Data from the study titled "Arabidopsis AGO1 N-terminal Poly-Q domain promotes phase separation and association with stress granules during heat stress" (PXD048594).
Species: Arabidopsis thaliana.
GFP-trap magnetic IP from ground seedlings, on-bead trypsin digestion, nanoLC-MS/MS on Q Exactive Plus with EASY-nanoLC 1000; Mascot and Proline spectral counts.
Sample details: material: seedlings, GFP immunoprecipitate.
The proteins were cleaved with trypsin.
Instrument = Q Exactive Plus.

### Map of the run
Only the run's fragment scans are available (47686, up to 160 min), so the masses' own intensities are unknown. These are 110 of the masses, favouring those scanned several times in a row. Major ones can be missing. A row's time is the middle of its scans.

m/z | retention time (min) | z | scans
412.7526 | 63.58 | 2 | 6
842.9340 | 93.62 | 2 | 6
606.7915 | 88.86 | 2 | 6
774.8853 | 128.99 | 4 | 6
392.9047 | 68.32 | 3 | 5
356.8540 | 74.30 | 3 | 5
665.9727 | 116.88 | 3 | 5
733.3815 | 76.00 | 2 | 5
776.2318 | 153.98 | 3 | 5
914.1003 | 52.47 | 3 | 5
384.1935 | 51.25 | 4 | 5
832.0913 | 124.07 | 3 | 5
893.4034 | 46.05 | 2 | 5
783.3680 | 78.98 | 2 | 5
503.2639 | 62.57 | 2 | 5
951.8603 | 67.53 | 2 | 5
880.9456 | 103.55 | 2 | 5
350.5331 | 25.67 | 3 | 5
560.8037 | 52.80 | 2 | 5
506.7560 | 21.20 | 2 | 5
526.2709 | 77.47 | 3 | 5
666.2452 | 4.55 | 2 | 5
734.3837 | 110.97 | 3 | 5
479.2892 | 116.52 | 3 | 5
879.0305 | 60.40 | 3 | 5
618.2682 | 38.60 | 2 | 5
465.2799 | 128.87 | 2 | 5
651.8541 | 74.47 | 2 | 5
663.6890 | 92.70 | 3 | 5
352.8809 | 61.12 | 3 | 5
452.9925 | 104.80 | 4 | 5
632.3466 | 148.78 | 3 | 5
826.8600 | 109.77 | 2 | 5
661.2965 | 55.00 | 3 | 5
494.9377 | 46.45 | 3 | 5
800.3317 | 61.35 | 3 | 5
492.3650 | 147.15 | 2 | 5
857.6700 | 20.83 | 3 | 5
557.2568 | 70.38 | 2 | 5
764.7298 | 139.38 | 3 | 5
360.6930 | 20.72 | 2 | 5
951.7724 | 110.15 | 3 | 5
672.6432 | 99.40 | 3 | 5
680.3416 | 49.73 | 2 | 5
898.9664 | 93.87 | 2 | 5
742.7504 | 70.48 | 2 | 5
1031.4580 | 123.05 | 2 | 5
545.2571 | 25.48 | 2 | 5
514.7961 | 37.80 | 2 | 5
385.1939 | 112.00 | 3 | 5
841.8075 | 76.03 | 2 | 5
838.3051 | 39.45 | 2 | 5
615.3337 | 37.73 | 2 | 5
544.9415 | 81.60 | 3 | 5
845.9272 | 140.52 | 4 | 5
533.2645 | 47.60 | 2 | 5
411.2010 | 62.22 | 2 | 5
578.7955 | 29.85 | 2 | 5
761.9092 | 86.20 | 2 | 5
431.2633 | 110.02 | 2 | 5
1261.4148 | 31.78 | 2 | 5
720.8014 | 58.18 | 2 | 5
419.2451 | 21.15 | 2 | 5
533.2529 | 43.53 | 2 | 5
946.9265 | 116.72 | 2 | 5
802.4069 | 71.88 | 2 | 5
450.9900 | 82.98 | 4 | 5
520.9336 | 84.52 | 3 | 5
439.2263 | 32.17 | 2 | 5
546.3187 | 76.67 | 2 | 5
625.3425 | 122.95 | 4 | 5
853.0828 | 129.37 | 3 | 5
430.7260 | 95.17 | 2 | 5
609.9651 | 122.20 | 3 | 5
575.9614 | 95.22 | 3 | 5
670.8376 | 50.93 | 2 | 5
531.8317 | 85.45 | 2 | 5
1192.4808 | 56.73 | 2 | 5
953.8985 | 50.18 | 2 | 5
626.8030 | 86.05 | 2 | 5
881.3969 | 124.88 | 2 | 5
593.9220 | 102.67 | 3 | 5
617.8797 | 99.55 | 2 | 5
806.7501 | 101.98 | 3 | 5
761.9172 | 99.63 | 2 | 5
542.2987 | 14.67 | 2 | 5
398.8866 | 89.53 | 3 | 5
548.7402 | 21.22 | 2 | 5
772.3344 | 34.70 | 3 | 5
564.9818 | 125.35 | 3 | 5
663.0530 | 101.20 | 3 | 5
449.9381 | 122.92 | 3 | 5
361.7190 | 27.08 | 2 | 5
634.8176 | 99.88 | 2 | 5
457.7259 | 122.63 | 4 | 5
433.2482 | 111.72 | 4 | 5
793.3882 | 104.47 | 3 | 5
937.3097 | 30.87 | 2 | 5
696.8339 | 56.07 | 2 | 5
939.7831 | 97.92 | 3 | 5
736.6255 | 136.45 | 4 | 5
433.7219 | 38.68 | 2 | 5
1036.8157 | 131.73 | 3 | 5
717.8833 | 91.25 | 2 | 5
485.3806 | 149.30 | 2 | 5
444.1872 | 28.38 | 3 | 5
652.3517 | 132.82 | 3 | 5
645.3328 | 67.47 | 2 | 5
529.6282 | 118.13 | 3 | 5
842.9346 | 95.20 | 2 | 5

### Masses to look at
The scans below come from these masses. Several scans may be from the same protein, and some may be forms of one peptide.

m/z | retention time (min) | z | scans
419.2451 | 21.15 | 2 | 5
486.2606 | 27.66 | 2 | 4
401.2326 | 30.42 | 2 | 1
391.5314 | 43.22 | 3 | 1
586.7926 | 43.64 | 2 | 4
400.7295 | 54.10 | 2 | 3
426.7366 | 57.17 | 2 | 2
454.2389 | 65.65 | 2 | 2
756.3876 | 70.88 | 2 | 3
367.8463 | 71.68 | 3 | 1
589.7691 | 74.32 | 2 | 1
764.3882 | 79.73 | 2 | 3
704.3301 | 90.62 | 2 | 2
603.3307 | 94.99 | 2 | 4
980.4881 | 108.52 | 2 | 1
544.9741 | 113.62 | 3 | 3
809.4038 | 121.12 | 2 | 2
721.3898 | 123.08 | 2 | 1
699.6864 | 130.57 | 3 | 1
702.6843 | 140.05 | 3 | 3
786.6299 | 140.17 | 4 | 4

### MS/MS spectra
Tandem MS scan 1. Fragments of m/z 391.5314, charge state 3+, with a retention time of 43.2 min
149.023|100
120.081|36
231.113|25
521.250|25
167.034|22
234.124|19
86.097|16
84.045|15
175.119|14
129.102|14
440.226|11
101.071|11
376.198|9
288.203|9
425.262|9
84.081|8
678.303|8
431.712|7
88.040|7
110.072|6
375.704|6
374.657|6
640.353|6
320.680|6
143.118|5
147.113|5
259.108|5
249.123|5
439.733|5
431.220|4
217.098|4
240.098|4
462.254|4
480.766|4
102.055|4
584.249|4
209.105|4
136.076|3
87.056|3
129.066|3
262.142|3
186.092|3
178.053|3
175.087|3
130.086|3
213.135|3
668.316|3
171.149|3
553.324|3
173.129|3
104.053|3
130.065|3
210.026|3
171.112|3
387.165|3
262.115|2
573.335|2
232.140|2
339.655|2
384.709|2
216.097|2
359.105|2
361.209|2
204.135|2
Fragment ions: 84.045: Imm-E-H2O; 86.097: Imm-L/I; 101.071: Imm-Q; 102.055: a1; 110.072: Imm-H; 120.081: Imm-F; 175.119: y1; 213.135: y3^2; 249.123: a2; 259.108: b2-H2O; 288.203: y2; 320.680: y5^2; 375.704: y6-H2O^2; 376.198: y6-NH3^2; 384.709: y6^2; 387.165: b3-H2O; 425.262: y3; 439.733: y7-H2O^2; 440.226: y7-NH3^2; 553.324: y4; 640.353: y5
Potential peptides: {"EFQQSQHLR": "99%"}
Protein: 2S seed storage protein 3 (AT2S3, P15459) (or a close relative)

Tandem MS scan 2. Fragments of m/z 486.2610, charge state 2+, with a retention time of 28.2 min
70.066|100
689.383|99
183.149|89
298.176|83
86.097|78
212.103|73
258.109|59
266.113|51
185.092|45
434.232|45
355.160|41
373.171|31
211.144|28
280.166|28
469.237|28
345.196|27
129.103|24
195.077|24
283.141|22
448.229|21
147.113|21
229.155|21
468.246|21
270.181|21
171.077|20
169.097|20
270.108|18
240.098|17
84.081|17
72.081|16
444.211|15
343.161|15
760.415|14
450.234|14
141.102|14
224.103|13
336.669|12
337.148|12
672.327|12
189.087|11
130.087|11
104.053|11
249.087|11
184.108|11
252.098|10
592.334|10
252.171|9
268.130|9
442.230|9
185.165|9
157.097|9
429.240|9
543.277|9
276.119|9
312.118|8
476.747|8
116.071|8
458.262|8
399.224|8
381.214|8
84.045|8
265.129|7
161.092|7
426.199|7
Fragment ions: 70.066: Imm-P; 72.081: Imm-V; 84.081: Imm-K-NH3; 129.103: y1-H2O; 130.087: y1-NH3; 147.113: y1; 184.108: a2; 195.077: b2-NH3; 212.103: b2; 229.155: y2-NH3; 258.109: internal-STS-H2O; 265.129: b3-H2O; 266.113: b3-NH3; 276.119: internal-STS; 283.141: b3; 345.196: y7^2; 373.171: internal-PSTS; 429.240: y9^2; 444.211: internal-PSTSA; 543.277: internal-PSTSAV; 592.334: y6; 689.383: y7; 760.415: y8
Potential peptides: {"NPAPSTSAVK": "99%"}
Protein: Serine/threonine-protein kinase SRK2G (SRK2G, P43292)

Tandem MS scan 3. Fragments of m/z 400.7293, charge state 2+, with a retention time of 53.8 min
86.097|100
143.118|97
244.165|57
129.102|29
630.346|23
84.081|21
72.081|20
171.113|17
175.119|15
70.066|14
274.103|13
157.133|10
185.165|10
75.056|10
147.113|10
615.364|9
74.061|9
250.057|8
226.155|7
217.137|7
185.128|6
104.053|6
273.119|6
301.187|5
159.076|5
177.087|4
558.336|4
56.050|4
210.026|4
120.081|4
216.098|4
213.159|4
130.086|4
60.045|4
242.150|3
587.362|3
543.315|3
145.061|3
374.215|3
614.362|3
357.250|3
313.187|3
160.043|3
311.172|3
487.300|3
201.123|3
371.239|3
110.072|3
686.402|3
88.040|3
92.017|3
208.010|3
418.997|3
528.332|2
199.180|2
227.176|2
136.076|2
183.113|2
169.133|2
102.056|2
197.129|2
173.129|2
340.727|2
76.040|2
Fragment ions: 60.045: Imm-S; 70.066: Imm-P; 84.081: Imm-K-NH3; 86.097: Imm-L/I; 102.056: Imm-E; 129.102: y1-H2O; 130.086: y1-NH3; 143.118: a2; 145.061: internal-SG; 147.113: y1; 171.113: b2; 173.129: internal-IS-CO; 183.113: internal-IS-H2O; 201.123: internal-IS; 226.155: y2-H2O; 244.165: y2; 274.103: internal-SGE; 357.250: y3; 543.315: y5; 630.346: y6
Potential peptides: {"GISGEIPK": "98%"}
Protein: Leucine-rich repeat-containing N-terminal plant-type domain-containing protein (AN1_LOCUS13511, A0A654F948)

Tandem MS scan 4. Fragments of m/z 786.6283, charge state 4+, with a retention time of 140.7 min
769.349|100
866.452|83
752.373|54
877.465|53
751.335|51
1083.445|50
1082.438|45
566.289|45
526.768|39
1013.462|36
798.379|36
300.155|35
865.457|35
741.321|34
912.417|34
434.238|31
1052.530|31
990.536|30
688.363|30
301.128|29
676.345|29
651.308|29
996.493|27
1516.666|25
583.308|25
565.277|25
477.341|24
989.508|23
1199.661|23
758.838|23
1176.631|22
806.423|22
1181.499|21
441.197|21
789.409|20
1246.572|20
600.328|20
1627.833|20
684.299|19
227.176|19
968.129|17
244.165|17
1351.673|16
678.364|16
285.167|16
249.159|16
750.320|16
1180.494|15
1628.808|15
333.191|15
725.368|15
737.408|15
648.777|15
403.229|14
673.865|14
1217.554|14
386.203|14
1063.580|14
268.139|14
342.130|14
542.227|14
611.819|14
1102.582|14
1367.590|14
Fragment ions: no assignments
Potential peptides: no peptide assigned
Seems to contain ions of: YHPEVDPDEVNALAQLMTWK/3 at m/z 786.05, with 301.128: b2; 333.191: y2; 434.238: y3; 565.277: y4; 678.364: y5; 741.321: b6; 806.423: y6; 877.465: y7; 1082.438: b9

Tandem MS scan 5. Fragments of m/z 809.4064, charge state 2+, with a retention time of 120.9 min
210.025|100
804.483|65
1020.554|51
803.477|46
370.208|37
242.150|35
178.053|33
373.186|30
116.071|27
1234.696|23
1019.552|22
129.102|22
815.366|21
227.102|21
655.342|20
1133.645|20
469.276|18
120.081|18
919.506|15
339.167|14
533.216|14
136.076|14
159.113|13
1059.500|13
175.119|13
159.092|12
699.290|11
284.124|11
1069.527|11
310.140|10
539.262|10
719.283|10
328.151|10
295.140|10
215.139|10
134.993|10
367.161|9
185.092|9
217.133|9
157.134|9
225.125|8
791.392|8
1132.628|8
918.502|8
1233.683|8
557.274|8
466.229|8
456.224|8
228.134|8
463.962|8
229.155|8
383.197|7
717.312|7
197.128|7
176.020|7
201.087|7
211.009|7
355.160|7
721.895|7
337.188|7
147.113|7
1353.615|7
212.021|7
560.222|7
Fragment ions: 116.071: y1; 120.081: Imm-F; 225.125: b2-NH3; 229.155: y2; 242.150: b2; 370.208: b3; 469.276: b4; 655.342: b6; 815.366: b7; 1059.500: b9
Potential peptides: {"IQQVGEC[Carbamidomethyl]PFQTTIP": "90%"}
Protein: 2S seed storage protein 3 (AT2S3, P15459) (or a close relative)

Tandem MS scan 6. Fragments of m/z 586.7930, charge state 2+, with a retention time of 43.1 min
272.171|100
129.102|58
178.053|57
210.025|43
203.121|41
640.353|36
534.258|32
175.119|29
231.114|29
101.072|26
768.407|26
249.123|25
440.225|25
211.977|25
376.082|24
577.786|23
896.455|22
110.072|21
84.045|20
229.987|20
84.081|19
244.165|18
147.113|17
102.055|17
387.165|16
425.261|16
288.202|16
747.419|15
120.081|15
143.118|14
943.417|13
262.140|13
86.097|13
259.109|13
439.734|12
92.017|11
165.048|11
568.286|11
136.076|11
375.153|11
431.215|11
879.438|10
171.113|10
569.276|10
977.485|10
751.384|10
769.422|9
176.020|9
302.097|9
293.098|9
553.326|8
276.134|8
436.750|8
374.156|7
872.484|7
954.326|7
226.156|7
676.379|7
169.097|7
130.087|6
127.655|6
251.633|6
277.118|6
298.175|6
Same neutral mass as scan 1, in a different charge state and at about the same time. Recurring here: scan 1's y1, y2, y3, y4 and y5.
Fragment ions: 84.045: Imm-E-H2O; 86.097: Imm-L/I; 101.072: Imm-Q; 102.055: a1; 110.072: Imm-H; 120.081: Imm-F; 175.119: y1; 249.123: a2; 259.109: b2-H2O; 277.118: b2; 288.202: y2; 387.165: b3-H2O; 425.261: y3; 439.734: y7-H2O^2; 440.225: y7-NH3^2; 553.326: y4; 577.786: precursor-H2O^2; 640.353: y5; 751.384: y6-NH3; 768.407: y6; 879.438: y7-NH3; 896.455: y7
Potential peptides: {"EFQQSQHLR": "99%"}
Protein: 2S seed storage protein 3 (AT2S3, P15459) (or a close relative)

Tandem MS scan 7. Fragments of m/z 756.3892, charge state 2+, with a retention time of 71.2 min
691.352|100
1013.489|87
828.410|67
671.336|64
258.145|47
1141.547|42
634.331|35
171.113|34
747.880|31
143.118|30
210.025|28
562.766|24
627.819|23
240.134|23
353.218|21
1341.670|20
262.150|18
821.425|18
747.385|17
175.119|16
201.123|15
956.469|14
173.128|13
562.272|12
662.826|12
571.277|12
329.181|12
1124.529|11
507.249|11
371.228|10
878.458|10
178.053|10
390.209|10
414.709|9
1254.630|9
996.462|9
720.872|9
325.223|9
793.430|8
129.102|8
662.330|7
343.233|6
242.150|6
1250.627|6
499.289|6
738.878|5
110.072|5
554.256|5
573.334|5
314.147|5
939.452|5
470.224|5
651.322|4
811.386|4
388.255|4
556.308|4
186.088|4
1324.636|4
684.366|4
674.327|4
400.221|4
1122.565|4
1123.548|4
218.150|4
Fragment ions: 110.072: Imm-H; 143.118: a2; 171.113: b2; 173.128: internal-SL-CO; 175.119: y1; 186.088: internal-QG; 201.123: internal-SL; 240.134: b3-H2O; 242.150: internal-LQ; 258.145: b3; 262.150: y2; 314.147: internal-QGQ; 329.181: internal-SLQ; 343.233: a4; 353.218: b4-H2O; 371.228: b4; 390.209: y3; 414.709: y7^2; 470.224: y8-NH3^2; 499.289: b5; 507.249: y9^2; 556.308: b6; 562.272: y10-H2O^2; 562.766: y10-NH3^2; 571.277: y10^2; 627.819: y11^2; 634.331: y5; 662.330: y12-H2O^2; 662.826: y12-NH3^2; 671.336: y12^2; 674.327: y6-NH3; 684.366: b7; 691.352: y6; 720.872: y13^2; 747.385: precursor-H2O^2; 747.880: precursor-NH3^2; 793.430: a8; 811.386: y7-NH3; 821.425: b8; 828.410: y7; 956.469: y8; 996.462: y9-NH3; 1013.489: y9; 1122.565: b11; 1124.529: y10-NH3; 1141.547: y10; 1250.627: b12; 1254.630: y11; 1324.636: y12-NH3; 1341.670: y12
Potential peptides: {"AVSLQGQHGPFQSR": "99%"}
Protein: 2S seed storage protein 3 (AT2S3, P15459) (or a close relative)

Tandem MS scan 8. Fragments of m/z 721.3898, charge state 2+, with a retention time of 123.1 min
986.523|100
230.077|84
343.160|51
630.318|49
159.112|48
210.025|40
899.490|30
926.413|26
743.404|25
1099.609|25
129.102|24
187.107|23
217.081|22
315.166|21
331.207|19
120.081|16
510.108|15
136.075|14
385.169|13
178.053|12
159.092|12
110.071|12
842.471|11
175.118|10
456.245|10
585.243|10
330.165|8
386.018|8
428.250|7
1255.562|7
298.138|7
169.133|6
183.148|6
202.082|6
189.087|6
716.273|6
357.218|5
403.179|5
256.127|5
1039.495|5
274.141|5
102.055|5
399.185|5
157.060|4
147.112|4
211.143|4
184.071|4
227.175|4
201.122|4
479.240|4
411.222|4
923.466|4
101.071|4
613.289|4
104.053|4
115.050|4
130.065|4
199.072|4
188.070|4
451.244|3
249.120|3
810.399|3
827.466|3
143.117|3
Fragment ions: 175.118: y1; 183.148: internal-IP-CO; 201.122: internal-IS; 202.082: a2; 211.143: internal-IP; 227.175: internal-LI; 230.077: b2; 315.166: a3; 331.207: y3; 343.160: b3; 399.185: internal-PSDV; 428.250: a4; 456.245: b4; 613.289: y6-NH3; 630.318: y6; 743.404: y7; 842.471: y8; 899.490: y9; 986.523: y10; 1099.609: y11
Potential peptides: {"NN[Deamidated]LISGVIPSDVGR": "80%", "N[Deamidated]NLISGVIPSDVGR": "15%"}
These differ only in where the modification sits.
Protein: Leucine-rich repeat-containing N-terminal plant-type domain-containing protein (AN1_LOCUS13511, A0A654F948)

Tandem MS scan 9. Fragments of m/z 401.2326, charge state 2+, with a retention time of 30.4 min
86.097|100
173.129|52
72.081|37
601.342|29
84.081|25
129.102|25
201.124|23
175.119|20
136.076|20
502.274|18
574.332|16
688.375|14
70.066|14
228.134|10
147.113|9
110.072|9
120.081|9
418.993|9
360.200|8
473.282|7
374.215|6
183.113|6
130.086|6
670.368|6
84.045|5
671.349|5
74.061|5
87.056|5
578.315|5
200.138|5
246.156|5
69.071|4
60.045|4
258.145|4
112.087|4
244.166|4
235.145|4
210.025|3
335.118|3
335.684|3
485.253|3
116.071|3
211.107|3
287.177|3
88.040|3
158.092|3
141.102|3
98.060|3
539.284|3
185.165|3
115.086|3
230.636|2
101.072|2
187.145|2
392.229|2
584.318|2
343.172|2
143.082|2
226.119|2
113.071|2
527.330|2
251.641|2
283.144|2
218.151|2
Fragment ions: 74.061: Imm-T; 86.097: Imm-L/I; 87.056: Imm-N; 112.087: Imm-R-NH3; 158.092: y1-NH3; 175.119: y1; 200.138: a2; 211.107: b2-NH3; 228.134: b2; 246.156: y2; 335.684: y6-H2O^2; 343.172: y3-NH3; 360.200: y3; 392.229: precursor-H2O^2; 473.282: y4; 539.284: b5-NH3; 574.332: y5; 670.368: y6-H2O; 671.349: y6-NH3; 688.375: y6
Potential peptides: {"INTINAR": "50%", "LNTLNAR": "50%"}
The sequence fits with Ile and with Leu.
Protein: ADP-ribosyl cyclase/cyclic ADP-ribose hydrolase (AXX17_At1g57330, A0A178W4B7)

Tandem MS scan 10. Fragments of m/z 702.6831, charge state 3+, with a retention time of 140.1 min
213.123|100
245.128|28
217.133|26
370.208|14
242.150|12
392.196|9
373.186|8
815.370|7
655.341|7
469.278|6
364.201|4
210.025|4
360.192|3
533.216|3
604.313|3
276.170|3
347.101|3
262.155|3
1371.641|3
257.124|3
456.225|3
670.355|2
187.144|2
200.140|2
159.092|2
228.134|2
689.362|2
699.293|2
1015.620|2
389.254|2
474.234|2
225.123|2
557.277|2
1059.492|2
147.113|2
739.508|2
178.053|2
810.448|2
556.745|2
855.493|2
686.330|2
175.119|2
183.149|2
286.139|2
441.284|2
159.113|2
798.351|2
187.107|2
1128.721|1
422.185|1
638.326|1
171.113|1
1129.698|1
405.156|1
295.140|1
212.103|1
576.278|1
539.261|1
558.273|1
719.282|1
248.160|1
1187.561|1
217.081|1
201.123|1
Compared with scan 5, this peptide measures about 488.23 Da heavier. Shared peaks include that scan's b2, b3, b4, b6, b7 and b9. Shifted by that mass: that scan's y1 to 604.313 (y5 here).
Fragment ions: 200.140: internal-QV-CO; 213.123: y2; 217.133: internal-PF-CO; 225.123: b2-NH3; 228.134: internal-QV; 242.150: b2; 245.128: internal-PF; 257.124: internal-QQ; 286.139: internal-VGE; 347.101: internal-GEC[Carbamidomethyl]; 360.192: y3; 370.208: b3; 373.186: internal-PFQ; 392.196: internal-PFF; 405.156: internal-C[Carbamidomethyl]PF; 441.284: a4; 469.278: b4; 474.234: internal-PFQT; 533.216: internal-C[Carbamidomethyl]PFQ; 604.313: y5; 655.341: b6; 798.351: b7-NH3; 815.370: b7; 1059.492: b9; 1187.561: b10; 1371.641: b12-H2O
Potential peptides: {"IQQVGEC[Carbamidomethyl]PFQTTIPFFPP": "99%"}
Protein: 2S seed storage protein 3 (AT2S3, P15459) (or a close relative)

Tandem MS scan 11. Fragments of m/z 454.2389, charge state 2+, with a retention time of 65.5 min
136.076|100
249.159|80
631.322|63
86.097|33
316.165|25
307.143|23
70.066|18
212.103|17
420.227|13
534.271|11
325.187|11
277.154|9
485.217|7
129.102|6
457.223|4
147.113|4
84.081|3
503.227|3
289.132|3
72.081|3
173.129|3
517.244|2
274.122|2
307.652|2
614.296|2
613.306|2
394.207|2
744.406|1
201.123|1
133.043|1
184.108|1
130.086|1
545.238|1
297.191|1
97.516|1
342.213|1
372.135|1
Fragment ions: 70.066: Imm-P; 84.081: Imm-K-NH3; 86.097: Imm-L/I; 129.102: y1-H2O; 130.086: y1-NH3; 133.043: Imm-C(cam); 136.076: Imm-Y; 147.113: y1; 184.108: internal-PN-CO; 212.103: internal-PN; 249.159: a2; 274.122: internal-IC[Carbamidomethyl]; 277.154: b2; 289.132: y2-H2O; 307.143: y2; 307.652: y5-NH3^2; 316.165: y5^2; 325.187: internal-LPN; 420.227: y3; 485.217: internal-PNIC[Carbamidomethyl]; 517.244: y4-NH3; 534.271: y4; 614.296: y5-NH3; 631.322: y5; 744.406: y6
Potential peptides: {"YLPNIC[Carbamidomethyl]K": "99%"}
Protein: 2S seed storage protein 3 (AT2S3, P15459) (or a close relative)

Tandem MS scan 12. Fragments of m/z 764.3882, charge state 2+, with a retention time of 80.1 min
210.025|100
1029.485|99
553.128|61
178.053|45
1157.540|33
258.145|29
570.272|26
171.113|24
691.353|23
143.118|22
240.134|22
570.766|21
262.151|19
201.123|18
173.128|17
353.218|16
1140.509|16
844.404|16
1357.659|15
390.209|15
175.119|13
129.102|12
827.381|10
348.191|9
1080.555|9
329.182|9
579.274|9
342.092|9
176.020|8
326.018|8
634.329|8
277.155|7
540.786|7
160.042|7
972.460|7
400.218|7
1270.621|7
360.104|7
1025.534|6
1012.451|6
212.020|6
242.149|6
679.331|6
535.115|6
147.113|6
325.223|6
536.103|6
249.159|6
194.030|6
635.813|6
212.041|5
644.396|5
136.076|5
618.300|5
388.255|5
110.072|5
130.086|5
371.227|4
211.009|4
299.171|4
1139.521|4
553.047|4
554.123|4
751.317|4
Compared with scan 7, the neutral mass is about 16.00 Da heavier. The peaks in common include that scan's b2, b3, b4, y1, y2, y3, y5 and y6. Shifted by that mass, divided by the ion's charge: that scan's y7 to 844.404, y8 to 972.460, y9 to 1029.485, y10 to 1157.540, y10^2 to 579.274.
Fragment ions: 110.072: Imm-H; 143.118: a2; 171.113: b2; 173.128: internal-SL-CO; 175.119: y1; 201.123: internal-SL; 240.134: b3-H2O; 242.149: internal-LQ; 258.145: b3; 262.151: y2; 299.171: internal-LQG; 329.182: internal-SLQ; 353.218: b4-H2O; 371.227: b4; 390.209: y3; 570.272: y10-H2O^2; 570.766: y10-NH3^2; 579.274: y10^2; 634.329: y5; 635.813: y11^2; 679.331: y12^2; 691.353: y6; 827.381: y7-NH3; 844.404: y7; 972.460: y8; 1012.451: y9-NH3; 1029.485: y9; 1139.521: y10-H2O; 1140.509: y10-NH3; 1157.540: y10; 1270.621: y11; 1357.659: y12
Potential peptides: {"AVSLQGQH[Oxidation]GPFQSR": "90%"}
Protein: 2S seed storage protein 3 (AT2S3, P15459) (or a close relative)

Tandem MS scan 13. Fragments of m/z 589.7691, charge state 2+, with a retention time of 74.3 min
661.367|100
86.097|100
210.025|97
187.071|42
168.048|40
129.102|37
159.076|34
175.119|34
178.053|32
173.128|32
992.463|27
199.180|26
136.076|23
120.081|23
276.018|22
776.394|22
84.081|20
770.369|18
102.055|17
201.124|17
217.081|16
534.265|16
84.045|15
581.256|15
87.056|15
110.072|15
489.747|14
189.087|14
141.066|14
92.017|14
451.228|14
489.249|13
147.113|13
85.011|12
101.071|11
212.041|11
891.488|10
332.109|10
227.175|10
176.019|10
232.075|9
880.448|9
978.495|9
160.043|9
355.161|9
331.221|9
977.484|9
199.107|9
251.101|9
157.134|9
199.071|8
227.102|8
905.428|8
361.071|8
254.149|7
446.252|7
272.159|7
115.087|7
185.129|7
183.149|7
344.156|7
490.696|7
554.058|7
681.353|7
Fragment ions: 84.045: Imm-E-H2O; 86.097: Imm-L/I; 102.055: Imm-E; 120.081: Imm-F; 159.076: a2; 175.119: y1; 187.071: b2; 332.109: internal-SED; 451.228: y3; 581.256: precursor-NH3^2; 661.367: y5; 776.394: y6; 905.428: y7; 992.463: y8
Potential peptides: {"GESEDPIFER": "99%"}
Protein: Leucine-rich repeat-containing N-terminal plant-type domain-containing protein (AN1_LOCUS13511, A0A654F948)

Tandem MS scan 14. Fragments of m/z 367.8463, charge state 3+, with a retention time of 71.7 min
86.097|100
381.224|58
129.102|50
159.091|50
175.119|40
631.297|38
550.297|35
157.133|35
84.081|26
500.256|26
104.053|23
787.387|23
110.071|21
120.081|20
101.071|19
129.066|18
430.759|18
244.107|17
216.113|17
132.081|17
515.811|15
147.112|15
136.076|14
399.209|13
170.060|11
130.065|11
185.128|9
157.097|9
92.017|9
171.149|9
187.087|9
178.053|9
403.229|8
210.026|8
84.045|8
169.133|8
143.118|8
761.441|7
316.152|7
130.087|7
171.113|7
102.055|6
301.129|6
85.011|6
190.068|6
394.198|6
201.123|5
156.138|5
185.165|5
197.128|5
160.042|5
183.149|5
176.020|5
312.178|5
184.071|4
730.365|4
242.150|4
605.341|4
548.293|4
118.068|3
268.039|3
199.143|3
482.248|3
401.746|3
Fragment ions: 101.071: a2; 104.053: Imm-M; 110.071: Imm-H; 129.066: b2; 159.091: Imm-W; 175.119: y1; 301.129: internal-GWG; 312.178: y2; 316.152: y5^2; 394.198: y7^2; 399.209: y3; 482.248: y4-H2O; 500.256: y4; 631.297: y5; 730.365: y6; 787.387: y7
Potential peptides: {"AGWGVMTSHR": "99%"}
Protein: Bifunctional enolase 2/transcriptional activator (ENO2, P25696)

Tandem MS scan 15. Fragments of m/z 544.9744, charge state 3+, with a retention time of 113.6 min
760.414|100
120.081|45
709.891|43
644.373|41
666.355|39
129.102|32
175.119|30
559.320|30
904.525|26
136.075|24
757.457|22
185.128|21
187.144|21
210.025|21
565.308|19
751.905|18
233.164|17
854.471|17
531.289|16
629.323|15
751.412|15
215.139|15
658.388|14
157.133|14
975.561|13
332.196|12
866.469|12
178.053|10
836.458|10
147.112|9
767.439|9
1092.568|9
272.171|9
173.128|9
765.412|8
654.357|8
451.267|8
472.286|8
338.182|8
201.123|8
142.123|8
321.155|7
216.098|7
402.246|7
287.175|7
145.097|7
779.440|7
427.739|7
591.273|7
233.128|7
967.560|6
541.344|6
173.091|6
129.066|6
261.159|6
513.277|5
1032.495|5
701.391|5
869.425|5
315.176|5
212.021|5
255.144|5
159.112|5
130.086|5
Fragment ions: 136.075: Imm-Y; 173.128: internal-SL-CO; 175.119: y1; 187.144: a2; 201.123: internal-SL; 215.139: b2; 216.098: internal-TN; 315.176: internal-TGR; 321.155: y2-NH3; 338.182: y2; 427.739: b8^2; 451.267: y3; 541.344: b5; 565.308: y4; 666.355: y5; 709.891: y12^2; 751.412: y13-H2O^2; 751.905: y13-NH3^2; 760.414: y13^2; 767.439: b7; 779.440: y6; 836.458: b8-H2O; 854.471: b8; 866.469: y7; 967.560: b9; 1092.568: y9
Potential peptides: {"ITGRIPESLTNIYR": "99%"}
Protein: Leucine-rich repeat-containing N-terminal plant-type domain-containing protein (AN1_LOCUS13511, A0A654F948)

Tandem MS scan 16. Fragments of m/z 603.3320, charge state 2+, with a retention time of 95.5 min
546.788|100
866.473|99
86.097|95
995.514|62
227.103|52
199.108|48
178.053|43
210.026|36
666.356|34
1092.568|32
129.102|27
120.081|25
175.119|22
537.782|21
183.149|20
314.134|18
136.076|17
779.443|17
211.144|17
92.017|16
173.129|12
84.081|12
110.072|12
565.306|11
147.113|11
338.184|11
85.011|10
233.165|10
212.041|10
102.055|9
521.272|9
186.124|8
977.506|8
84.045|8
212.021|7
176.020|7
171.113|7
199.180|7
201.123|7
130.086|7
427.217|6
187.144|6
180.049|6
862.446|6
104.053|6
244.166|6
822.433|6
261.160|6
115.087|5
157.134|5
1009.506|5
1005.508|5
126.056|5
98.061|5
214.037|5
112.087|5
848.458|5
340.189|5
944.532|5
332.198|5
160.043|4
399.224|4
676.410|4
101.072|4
Compared with scan 15, this peptide measures about 427.25 Da lighter. Shared peaks include scan 15's y1, y2, y4, y5, y6, y7 and y9. Shifted by that mass, divided by the ion's charge: that scan's b7 to 340.189 (b3 here), b8 to 427.217 (b4 here), y13^2 to 546.788 (y9^2 here).
Fragment ions: 84.045: Imm-E-H2O; 86.097: Imm-L/I; 102.055: Imm-E; 112.087: Imm-R-NH3; 136.076: Imm-Y; 173.129: internal-SL-CO; 175.119: y1; 183.149: a2; 199.108: internal-PE-CO; 201.123: internal-SL; 211.144: b2; 227.103: internal-PE; 314.134: internal-PES; 338.184: y2; 340.189: b3; 399.224: a4; 427.217: b4; 537.782: y9-H2O^2; 546.788: y9^2; 565.306: y4; 666.356: y5; 779.443: y6; 848.458: y7-H2O; 866.473: y7; 977.506: y8-H2O; 995.514: y8; 1092.568: y9
Potential peptides: {"IPESLTNIYR": "99%"}
Protein: Leucine-rich repeat-containing N-terminal plant-type domain-containing protein (AN1_LOCUS13511, A0A654F948)

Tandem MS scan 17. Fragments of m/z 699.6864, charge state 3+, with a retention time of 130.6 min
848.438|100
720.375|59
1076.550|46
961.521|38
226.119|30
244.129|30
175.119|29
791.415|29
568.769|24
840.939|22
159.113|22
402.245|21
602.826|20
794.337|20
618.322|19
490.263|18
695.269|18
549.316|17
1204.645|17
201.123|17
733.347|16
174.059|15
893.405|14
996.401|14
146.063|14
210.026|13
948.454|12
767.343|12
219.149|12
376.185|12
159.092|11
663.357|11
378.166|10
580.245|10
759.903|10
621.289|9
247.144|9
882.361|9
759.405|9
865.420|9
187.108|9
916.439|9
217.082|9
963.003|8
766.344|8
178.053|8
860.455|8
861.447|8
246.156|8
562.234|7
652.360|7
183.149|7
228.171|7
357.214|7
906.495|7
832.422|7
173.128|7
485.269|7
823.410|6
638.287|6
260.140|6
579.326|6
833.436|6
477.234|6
Fragment ions: 146.063: a1; 174.059: b1; 175.119: y1; 228.171: internal-VK; 244.129: internal-DK; 246.156: y2; 357.214: internal-KDL; 378.166: internal-YDV; 402.245: y4; 477.234: internal-YDVV; 549.316: y5; 562.234: b4-H2O; 568.769: b9^2; 580.245: b4; 602.826: y12^2; 652.360: y13^2; 663.357: y6; 695.269: b5; 720.375: y7; 759.405: y15^2; 759.903: y15^2+i; 766.344: a6; 791.415: y8; 794.337: b6; 832.422: y16-NH3^2; 840.939: y16^2; 848.438: y9; 893.405: b7; 961.521: y10; 1076.550: y11; 1204.645: y12
Potential peptides: {"[Acetyl]-MDKYDVVKDLGAGNFGVAR": "99%"}
Protein: Serine/threonine-protein kinase SRK2G (SRK2G, P43292)

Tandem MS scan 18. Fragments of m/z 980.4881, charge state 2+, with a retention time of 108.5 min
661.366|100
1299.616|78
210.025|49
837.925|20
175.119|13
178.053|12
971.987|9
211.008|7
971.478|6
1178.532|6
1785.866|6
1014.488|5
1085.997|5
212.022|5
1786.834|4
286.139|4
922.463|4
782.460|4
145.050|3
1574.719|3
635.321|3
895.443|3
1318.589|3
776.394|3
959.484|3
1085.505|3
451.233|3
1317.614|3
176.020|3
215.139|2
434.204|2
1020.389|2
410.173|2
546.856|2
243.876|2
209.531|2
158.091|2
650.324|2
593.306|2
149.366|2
Compared with scan 13, this peptide measures about 781.44 Da heavier. The peaks in common include scan 13's y1, y3, y5 and y6.
Fragment ions: 158.091: y1-NH3; 175.119: y1; 286.139: b3; 434.204: y3-NH3; 451.233: y3; 661.366: y5; 776.394: y6; 782.460: b7; 837.925: y14^2; 895.443: y15^2; 971.478: precursor-H2O^2; 971.987: precursor-NH3^2; 1178.532: y10; 1299.616: b12; 1317.614: y11-NH3; 1785.866: b16
Potential peptides: {"VADINLRGESEDPIFER": "90%"}
Protein: Leucine-rich repeat-containing N-terminal plant-type domain-containing protein (AN1_LOCUS13511, A0A654F948)

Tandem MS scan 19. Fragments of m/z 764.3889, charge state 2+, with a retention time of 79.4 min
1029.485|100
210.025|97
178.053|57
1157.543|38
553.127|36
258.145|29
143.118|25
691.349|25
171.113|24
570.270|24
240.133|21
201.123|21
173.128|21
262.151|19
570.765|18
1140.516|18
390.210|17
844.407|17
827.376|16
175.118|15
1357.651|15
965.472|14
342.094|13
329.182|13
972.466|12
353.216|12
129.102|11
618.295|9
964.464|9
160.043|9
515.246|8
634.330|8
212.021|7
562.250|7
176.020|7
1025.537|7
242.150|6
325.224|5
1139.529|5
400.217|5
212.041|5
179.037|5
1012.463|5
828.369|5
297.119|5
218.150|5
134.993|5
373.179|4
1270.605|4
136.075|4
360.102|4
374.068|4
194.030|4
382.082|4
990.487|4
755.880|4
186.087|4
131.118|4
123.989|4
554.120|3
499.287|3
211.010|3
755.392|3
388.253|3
Same precursor as scan 12. Shared peaks include that scan's y3, y5, y6, y7, y8, y9, y10 and y12.
Fragment ions: 143.118: a2; 171.113: b2; 173.128: internal-SL-CO; 175.118: y1; 186.087: internal-QG; 201.123: internal-SL; 240.133: b3-H2O; 242.150: internal-LQ; 258.145: b3; 262.151: y2; 329.182: internal-SLQ; 353.216: b4-H2O; 373.179: y3-NH3; 390.210: y3; 499.287: b5; 515.246: y9^2; 570.270: y10-H2O^2; 570.765: y10-NH3^2; 634.330: y5; 691.349: y6; 755.392: precursor-H2O^2; 755.880: precursor-NH3^2; 827.376: y7-NH3; 844.407: y7; 972.466: y8; 1012.463: y9-NH3; 1029.485: y9; 1139.529: y10-H2O; 1140.516: y10-NH3; 1157.543: y10; 1357.651: y12
Potential peptides: {"AVSLQGQH[Oxidation]GPFQSR": "90%"}
Protein: 2S seed storage protein 3 (AT2S3, P15459) (or a close relative)

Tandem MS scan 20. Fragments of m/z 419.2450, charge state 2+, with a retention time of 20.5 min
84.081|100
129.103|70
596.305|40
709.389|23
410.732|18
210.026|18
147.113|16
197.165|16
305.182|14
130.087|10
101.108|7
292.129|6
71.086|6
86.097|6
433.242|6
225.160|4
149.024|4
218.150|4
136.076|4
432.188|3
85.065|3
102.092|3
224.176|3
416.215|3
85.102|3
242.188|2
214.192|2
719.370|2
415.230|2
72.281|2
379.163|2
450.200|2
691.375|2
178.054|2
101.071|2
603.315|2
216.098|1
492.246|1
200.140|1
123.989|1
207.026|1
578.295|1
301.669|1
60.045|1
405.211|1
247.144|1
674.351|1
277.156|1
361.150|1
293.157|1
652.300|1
Fragment ions: 60.045: Imm-S; 84.081: Imm-K-NH3; 86.097: Imm-L/I; 101.071: Imm-Q; 101.108: a1; 129.103: y1-H2O; 130.087: y1-NH3; 136.076: Imm-Y; 147.113: y1; 200.140: y2-H2O; 214.192: a2; 218.150: y2; 224.176: b2-H2O; 225.160: b2-NH3; 242.188: b2; 301.669: b5-H2O^2; 305.182: y3; 361.150: internal-YQS-H2O; 379.163: internal-YQS; 405.211: internal-IYQ; 410.732: precursor-NH3^2; 415.230: y4-H2O; 416.215: y4-NH3; 433.242: y4; 450.200: internal-YQSA; 492.246: internal-IYQS; 578.295: y5-H2O; 596.305: y5; 603.315: b5-NH3; 674.351: b6-NH3; 691.375: b6; 709.389: y6
Potential peptides: {"KIYQSAK": "99%"}
Protein: 2S seed storage protein 3 (AT2S3, P15459)

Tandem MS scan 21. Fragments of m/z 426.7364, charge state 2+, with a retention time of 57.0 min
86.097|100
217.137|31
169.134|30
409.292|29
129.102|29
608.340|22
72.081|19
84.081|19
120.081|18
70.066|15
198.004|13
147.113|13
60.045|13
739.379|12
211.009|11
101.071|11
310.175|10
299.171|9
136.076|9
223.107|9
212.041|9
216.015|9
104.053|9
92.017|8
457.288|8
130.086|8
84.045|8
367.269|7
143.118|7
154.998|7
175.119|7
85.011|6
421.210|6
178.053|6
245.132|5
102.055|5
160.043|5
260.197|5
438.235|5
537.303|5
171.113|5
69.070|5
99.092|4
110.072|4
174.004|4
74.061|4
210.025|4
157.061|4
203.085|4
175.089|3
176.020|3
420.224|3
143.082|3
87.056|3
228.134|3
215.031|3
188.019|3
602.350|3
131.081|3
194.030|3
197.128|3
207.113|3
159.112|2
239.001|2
Fragment ions: 72.081: Imm-V; 84.045: Imm-Q-NH3; 84.081: Imm-K-NH3; 86.097: Imm-L/I; 101.071: Imm-Q; 104.053: Imm-M; 129.102: y1-H2O; 130.086: y1-NH3; 136.076: Imm-Y; 147.113: y1; 217.137: a2; 245.132: b2; 299.171: internal-AVQ; 310.175: y2; 420.224: y3-H2O; 421.210: y3-NH3; 438.235: y3; 537.303: y4; 608.340: y5; 739.379: y6
Potential peptides: {"IMAVQYK": "99%"}
Protein: Serine/threonine-protein kinase SRK2G (SRK2G, P43292) (or a close relative)

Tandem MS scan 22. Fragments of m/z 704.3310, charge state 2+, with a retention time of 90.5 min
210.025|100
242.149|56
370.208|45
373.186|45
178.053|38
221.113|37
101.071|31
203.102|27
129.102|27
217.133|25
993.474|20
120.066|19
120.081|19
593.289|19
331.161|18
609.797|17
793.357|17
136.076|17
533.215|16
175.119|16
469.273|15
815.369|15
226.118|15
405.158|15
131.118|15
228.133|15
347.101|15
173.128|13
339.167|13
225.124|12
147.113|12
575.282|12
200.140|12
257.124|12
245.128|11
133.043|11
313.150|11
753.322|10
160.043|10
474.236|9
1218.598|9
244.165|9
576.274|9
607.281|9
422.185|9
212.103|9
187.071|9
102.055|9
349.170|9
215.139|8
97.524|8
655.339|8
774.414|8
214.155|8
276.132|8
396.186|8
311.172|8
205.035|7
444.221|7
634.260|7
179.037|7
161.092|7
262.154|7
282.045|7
Against scan 5, the neutral mass is about 210.15 Da lighter. Recurring here: that scan's b2, b3, b4, b6 and b7.
Fragment ions: 101.071: Imm-Q; 102.055: y1-H2O; 120.066: y1; 120.081: Imm-F; 133.043: Imm-C(cam); 203.102: y2-H2O; 214.155: a2; 221.113: y2; 225.124: b2-NH3; 242.149: b2; 331.161: y3-H2O; 347.101: internal-GEC[Carbamidomethyl]; 349.170: y3; 370.208: b3; 373.186: internal-PFQ; 405.158: internal-C[Carbamidomethyl]PF; 469.273: b4; 474.236: internal-PFQT; 533.215: internal-C[Carbamidomethyl]PFQ; 575.282: y5-H2O; 593.289: y5; 655.339: b6; 753.322: y6; 815.369: b7
Potential peptides: {"IQQVGEC[Carbamidomethyl]PFQTT": "99%"}
Protein: 2S seed storage protein 3 (AT2S3, P15459) (or a close relative)

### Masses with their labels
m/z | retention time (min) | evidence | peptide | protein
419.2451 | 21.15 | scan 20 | KIYQSAK | AT2S3
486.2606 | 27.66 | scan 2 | NPAPSTSAVK | SRK2G
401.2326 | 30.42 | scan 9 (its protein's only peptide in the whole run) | INTINAR (I or L uncertain) | ADP-ribosyl cyclase/cyclic ADP-ribose hydrolase (A0A178W4B7) (rests on one peptide)
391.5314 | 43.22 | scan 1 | EFQQSQHLR | AT2S3 (or a close relative)
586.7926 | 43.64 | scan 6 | EFQQSQHLR | AT2S3 (or a close relative)
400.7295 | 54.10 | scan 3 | GISGEIPK | Leucine-rich repeat-containing N-terminal plant-type domain-containing protein (A0A654F948)
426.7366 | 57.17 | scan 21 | IMAVQYK | SRK2G (or a close relative)
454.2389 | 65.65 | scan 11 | YLPNIC[Carbamidomethyl]K | AT2S3 (or a close relative)
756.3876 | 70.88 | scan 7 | AVSLQGQHGPFQSR | AT2S3 (or a close relative)
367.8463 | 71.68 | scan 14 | AGWGVMTSHR | ENO2
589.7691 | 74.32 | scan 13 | GESEDPIFER | Leucine-rich repeat-containing N-terminal plant-type domain-containing protein (A0A654F948)
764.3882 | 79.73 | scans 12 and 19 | AVSLQGQH[Oxidation]GPFQSR | AT2S3 (or a close relative)
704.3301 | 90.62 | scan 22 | IQQVGEC[Carbamidomethyl]PFQTT | AT2S3 (or a close relative)
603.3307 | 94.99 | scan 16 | IPESLTNIYR | Leucine-rich repeat-containing N-terminal plant-type domain-containing protein (A0A654F948)
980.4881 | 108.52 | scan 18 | VADINLRGESEDPIFER | Leucine-rich repeat-containing N-terminal plant-type domain-containing protein (A0A654F948)
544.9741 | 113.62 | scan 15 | ITGRIPESLTNIYR | Leucine-rich repeat-containing N-terminal plant-type domain-containing protein (A0A654F948)
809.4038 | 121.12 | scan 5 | IQQVGEC[Carbamidomethyl]PFQTTIP | AT2S3 (or a close relative)
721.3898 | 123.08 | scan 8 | NN[Deamidated]LISGVIPSDVGR (site uncertain) | Leucine-rich repeat-containing N-terminal plant-type domain-containing protein (A0A654F948)
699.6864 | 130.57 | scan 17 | [Acetyl]-MDKYDVVKDLGAGNFGVAR | SRK2G
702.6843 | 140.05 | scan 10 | IQQVGEC[Carbamidomethyl]PFQTTIPFFPP | AT2S3 (or a close relative)
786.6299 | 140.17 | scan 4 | not assigned | -

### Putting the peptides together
- Scans 1, 5, 6, 7, 10, 11, 12, 19, 20 and 22: 7 peptides of 2S seed storage protein 3 (AT2S3, P15459). These scans cover residues 48-56 and 117-162 of its 164 residues. 6 of the peptides could also come from a close relative.
- Scans 2, 17 and 21: 3 peptides of Serine/threonine-protein kinase SRK2G (SRK2G, P43292). These scans cover residues 1-19, 216-222 and 300-309 of its 353 residues. 1 of the peptides could also come from a close relative.
- Scans 3, 8, 13, 15, 16 and 18: 6 peptides of Leucine-rich repeat-containing N-terminal plant-type domain-containing protein (AN1_LOCUS13511, A0A654F948). These scans cover residues 67-83, 114-121, 184-197 and 211-224 of its 365 residues.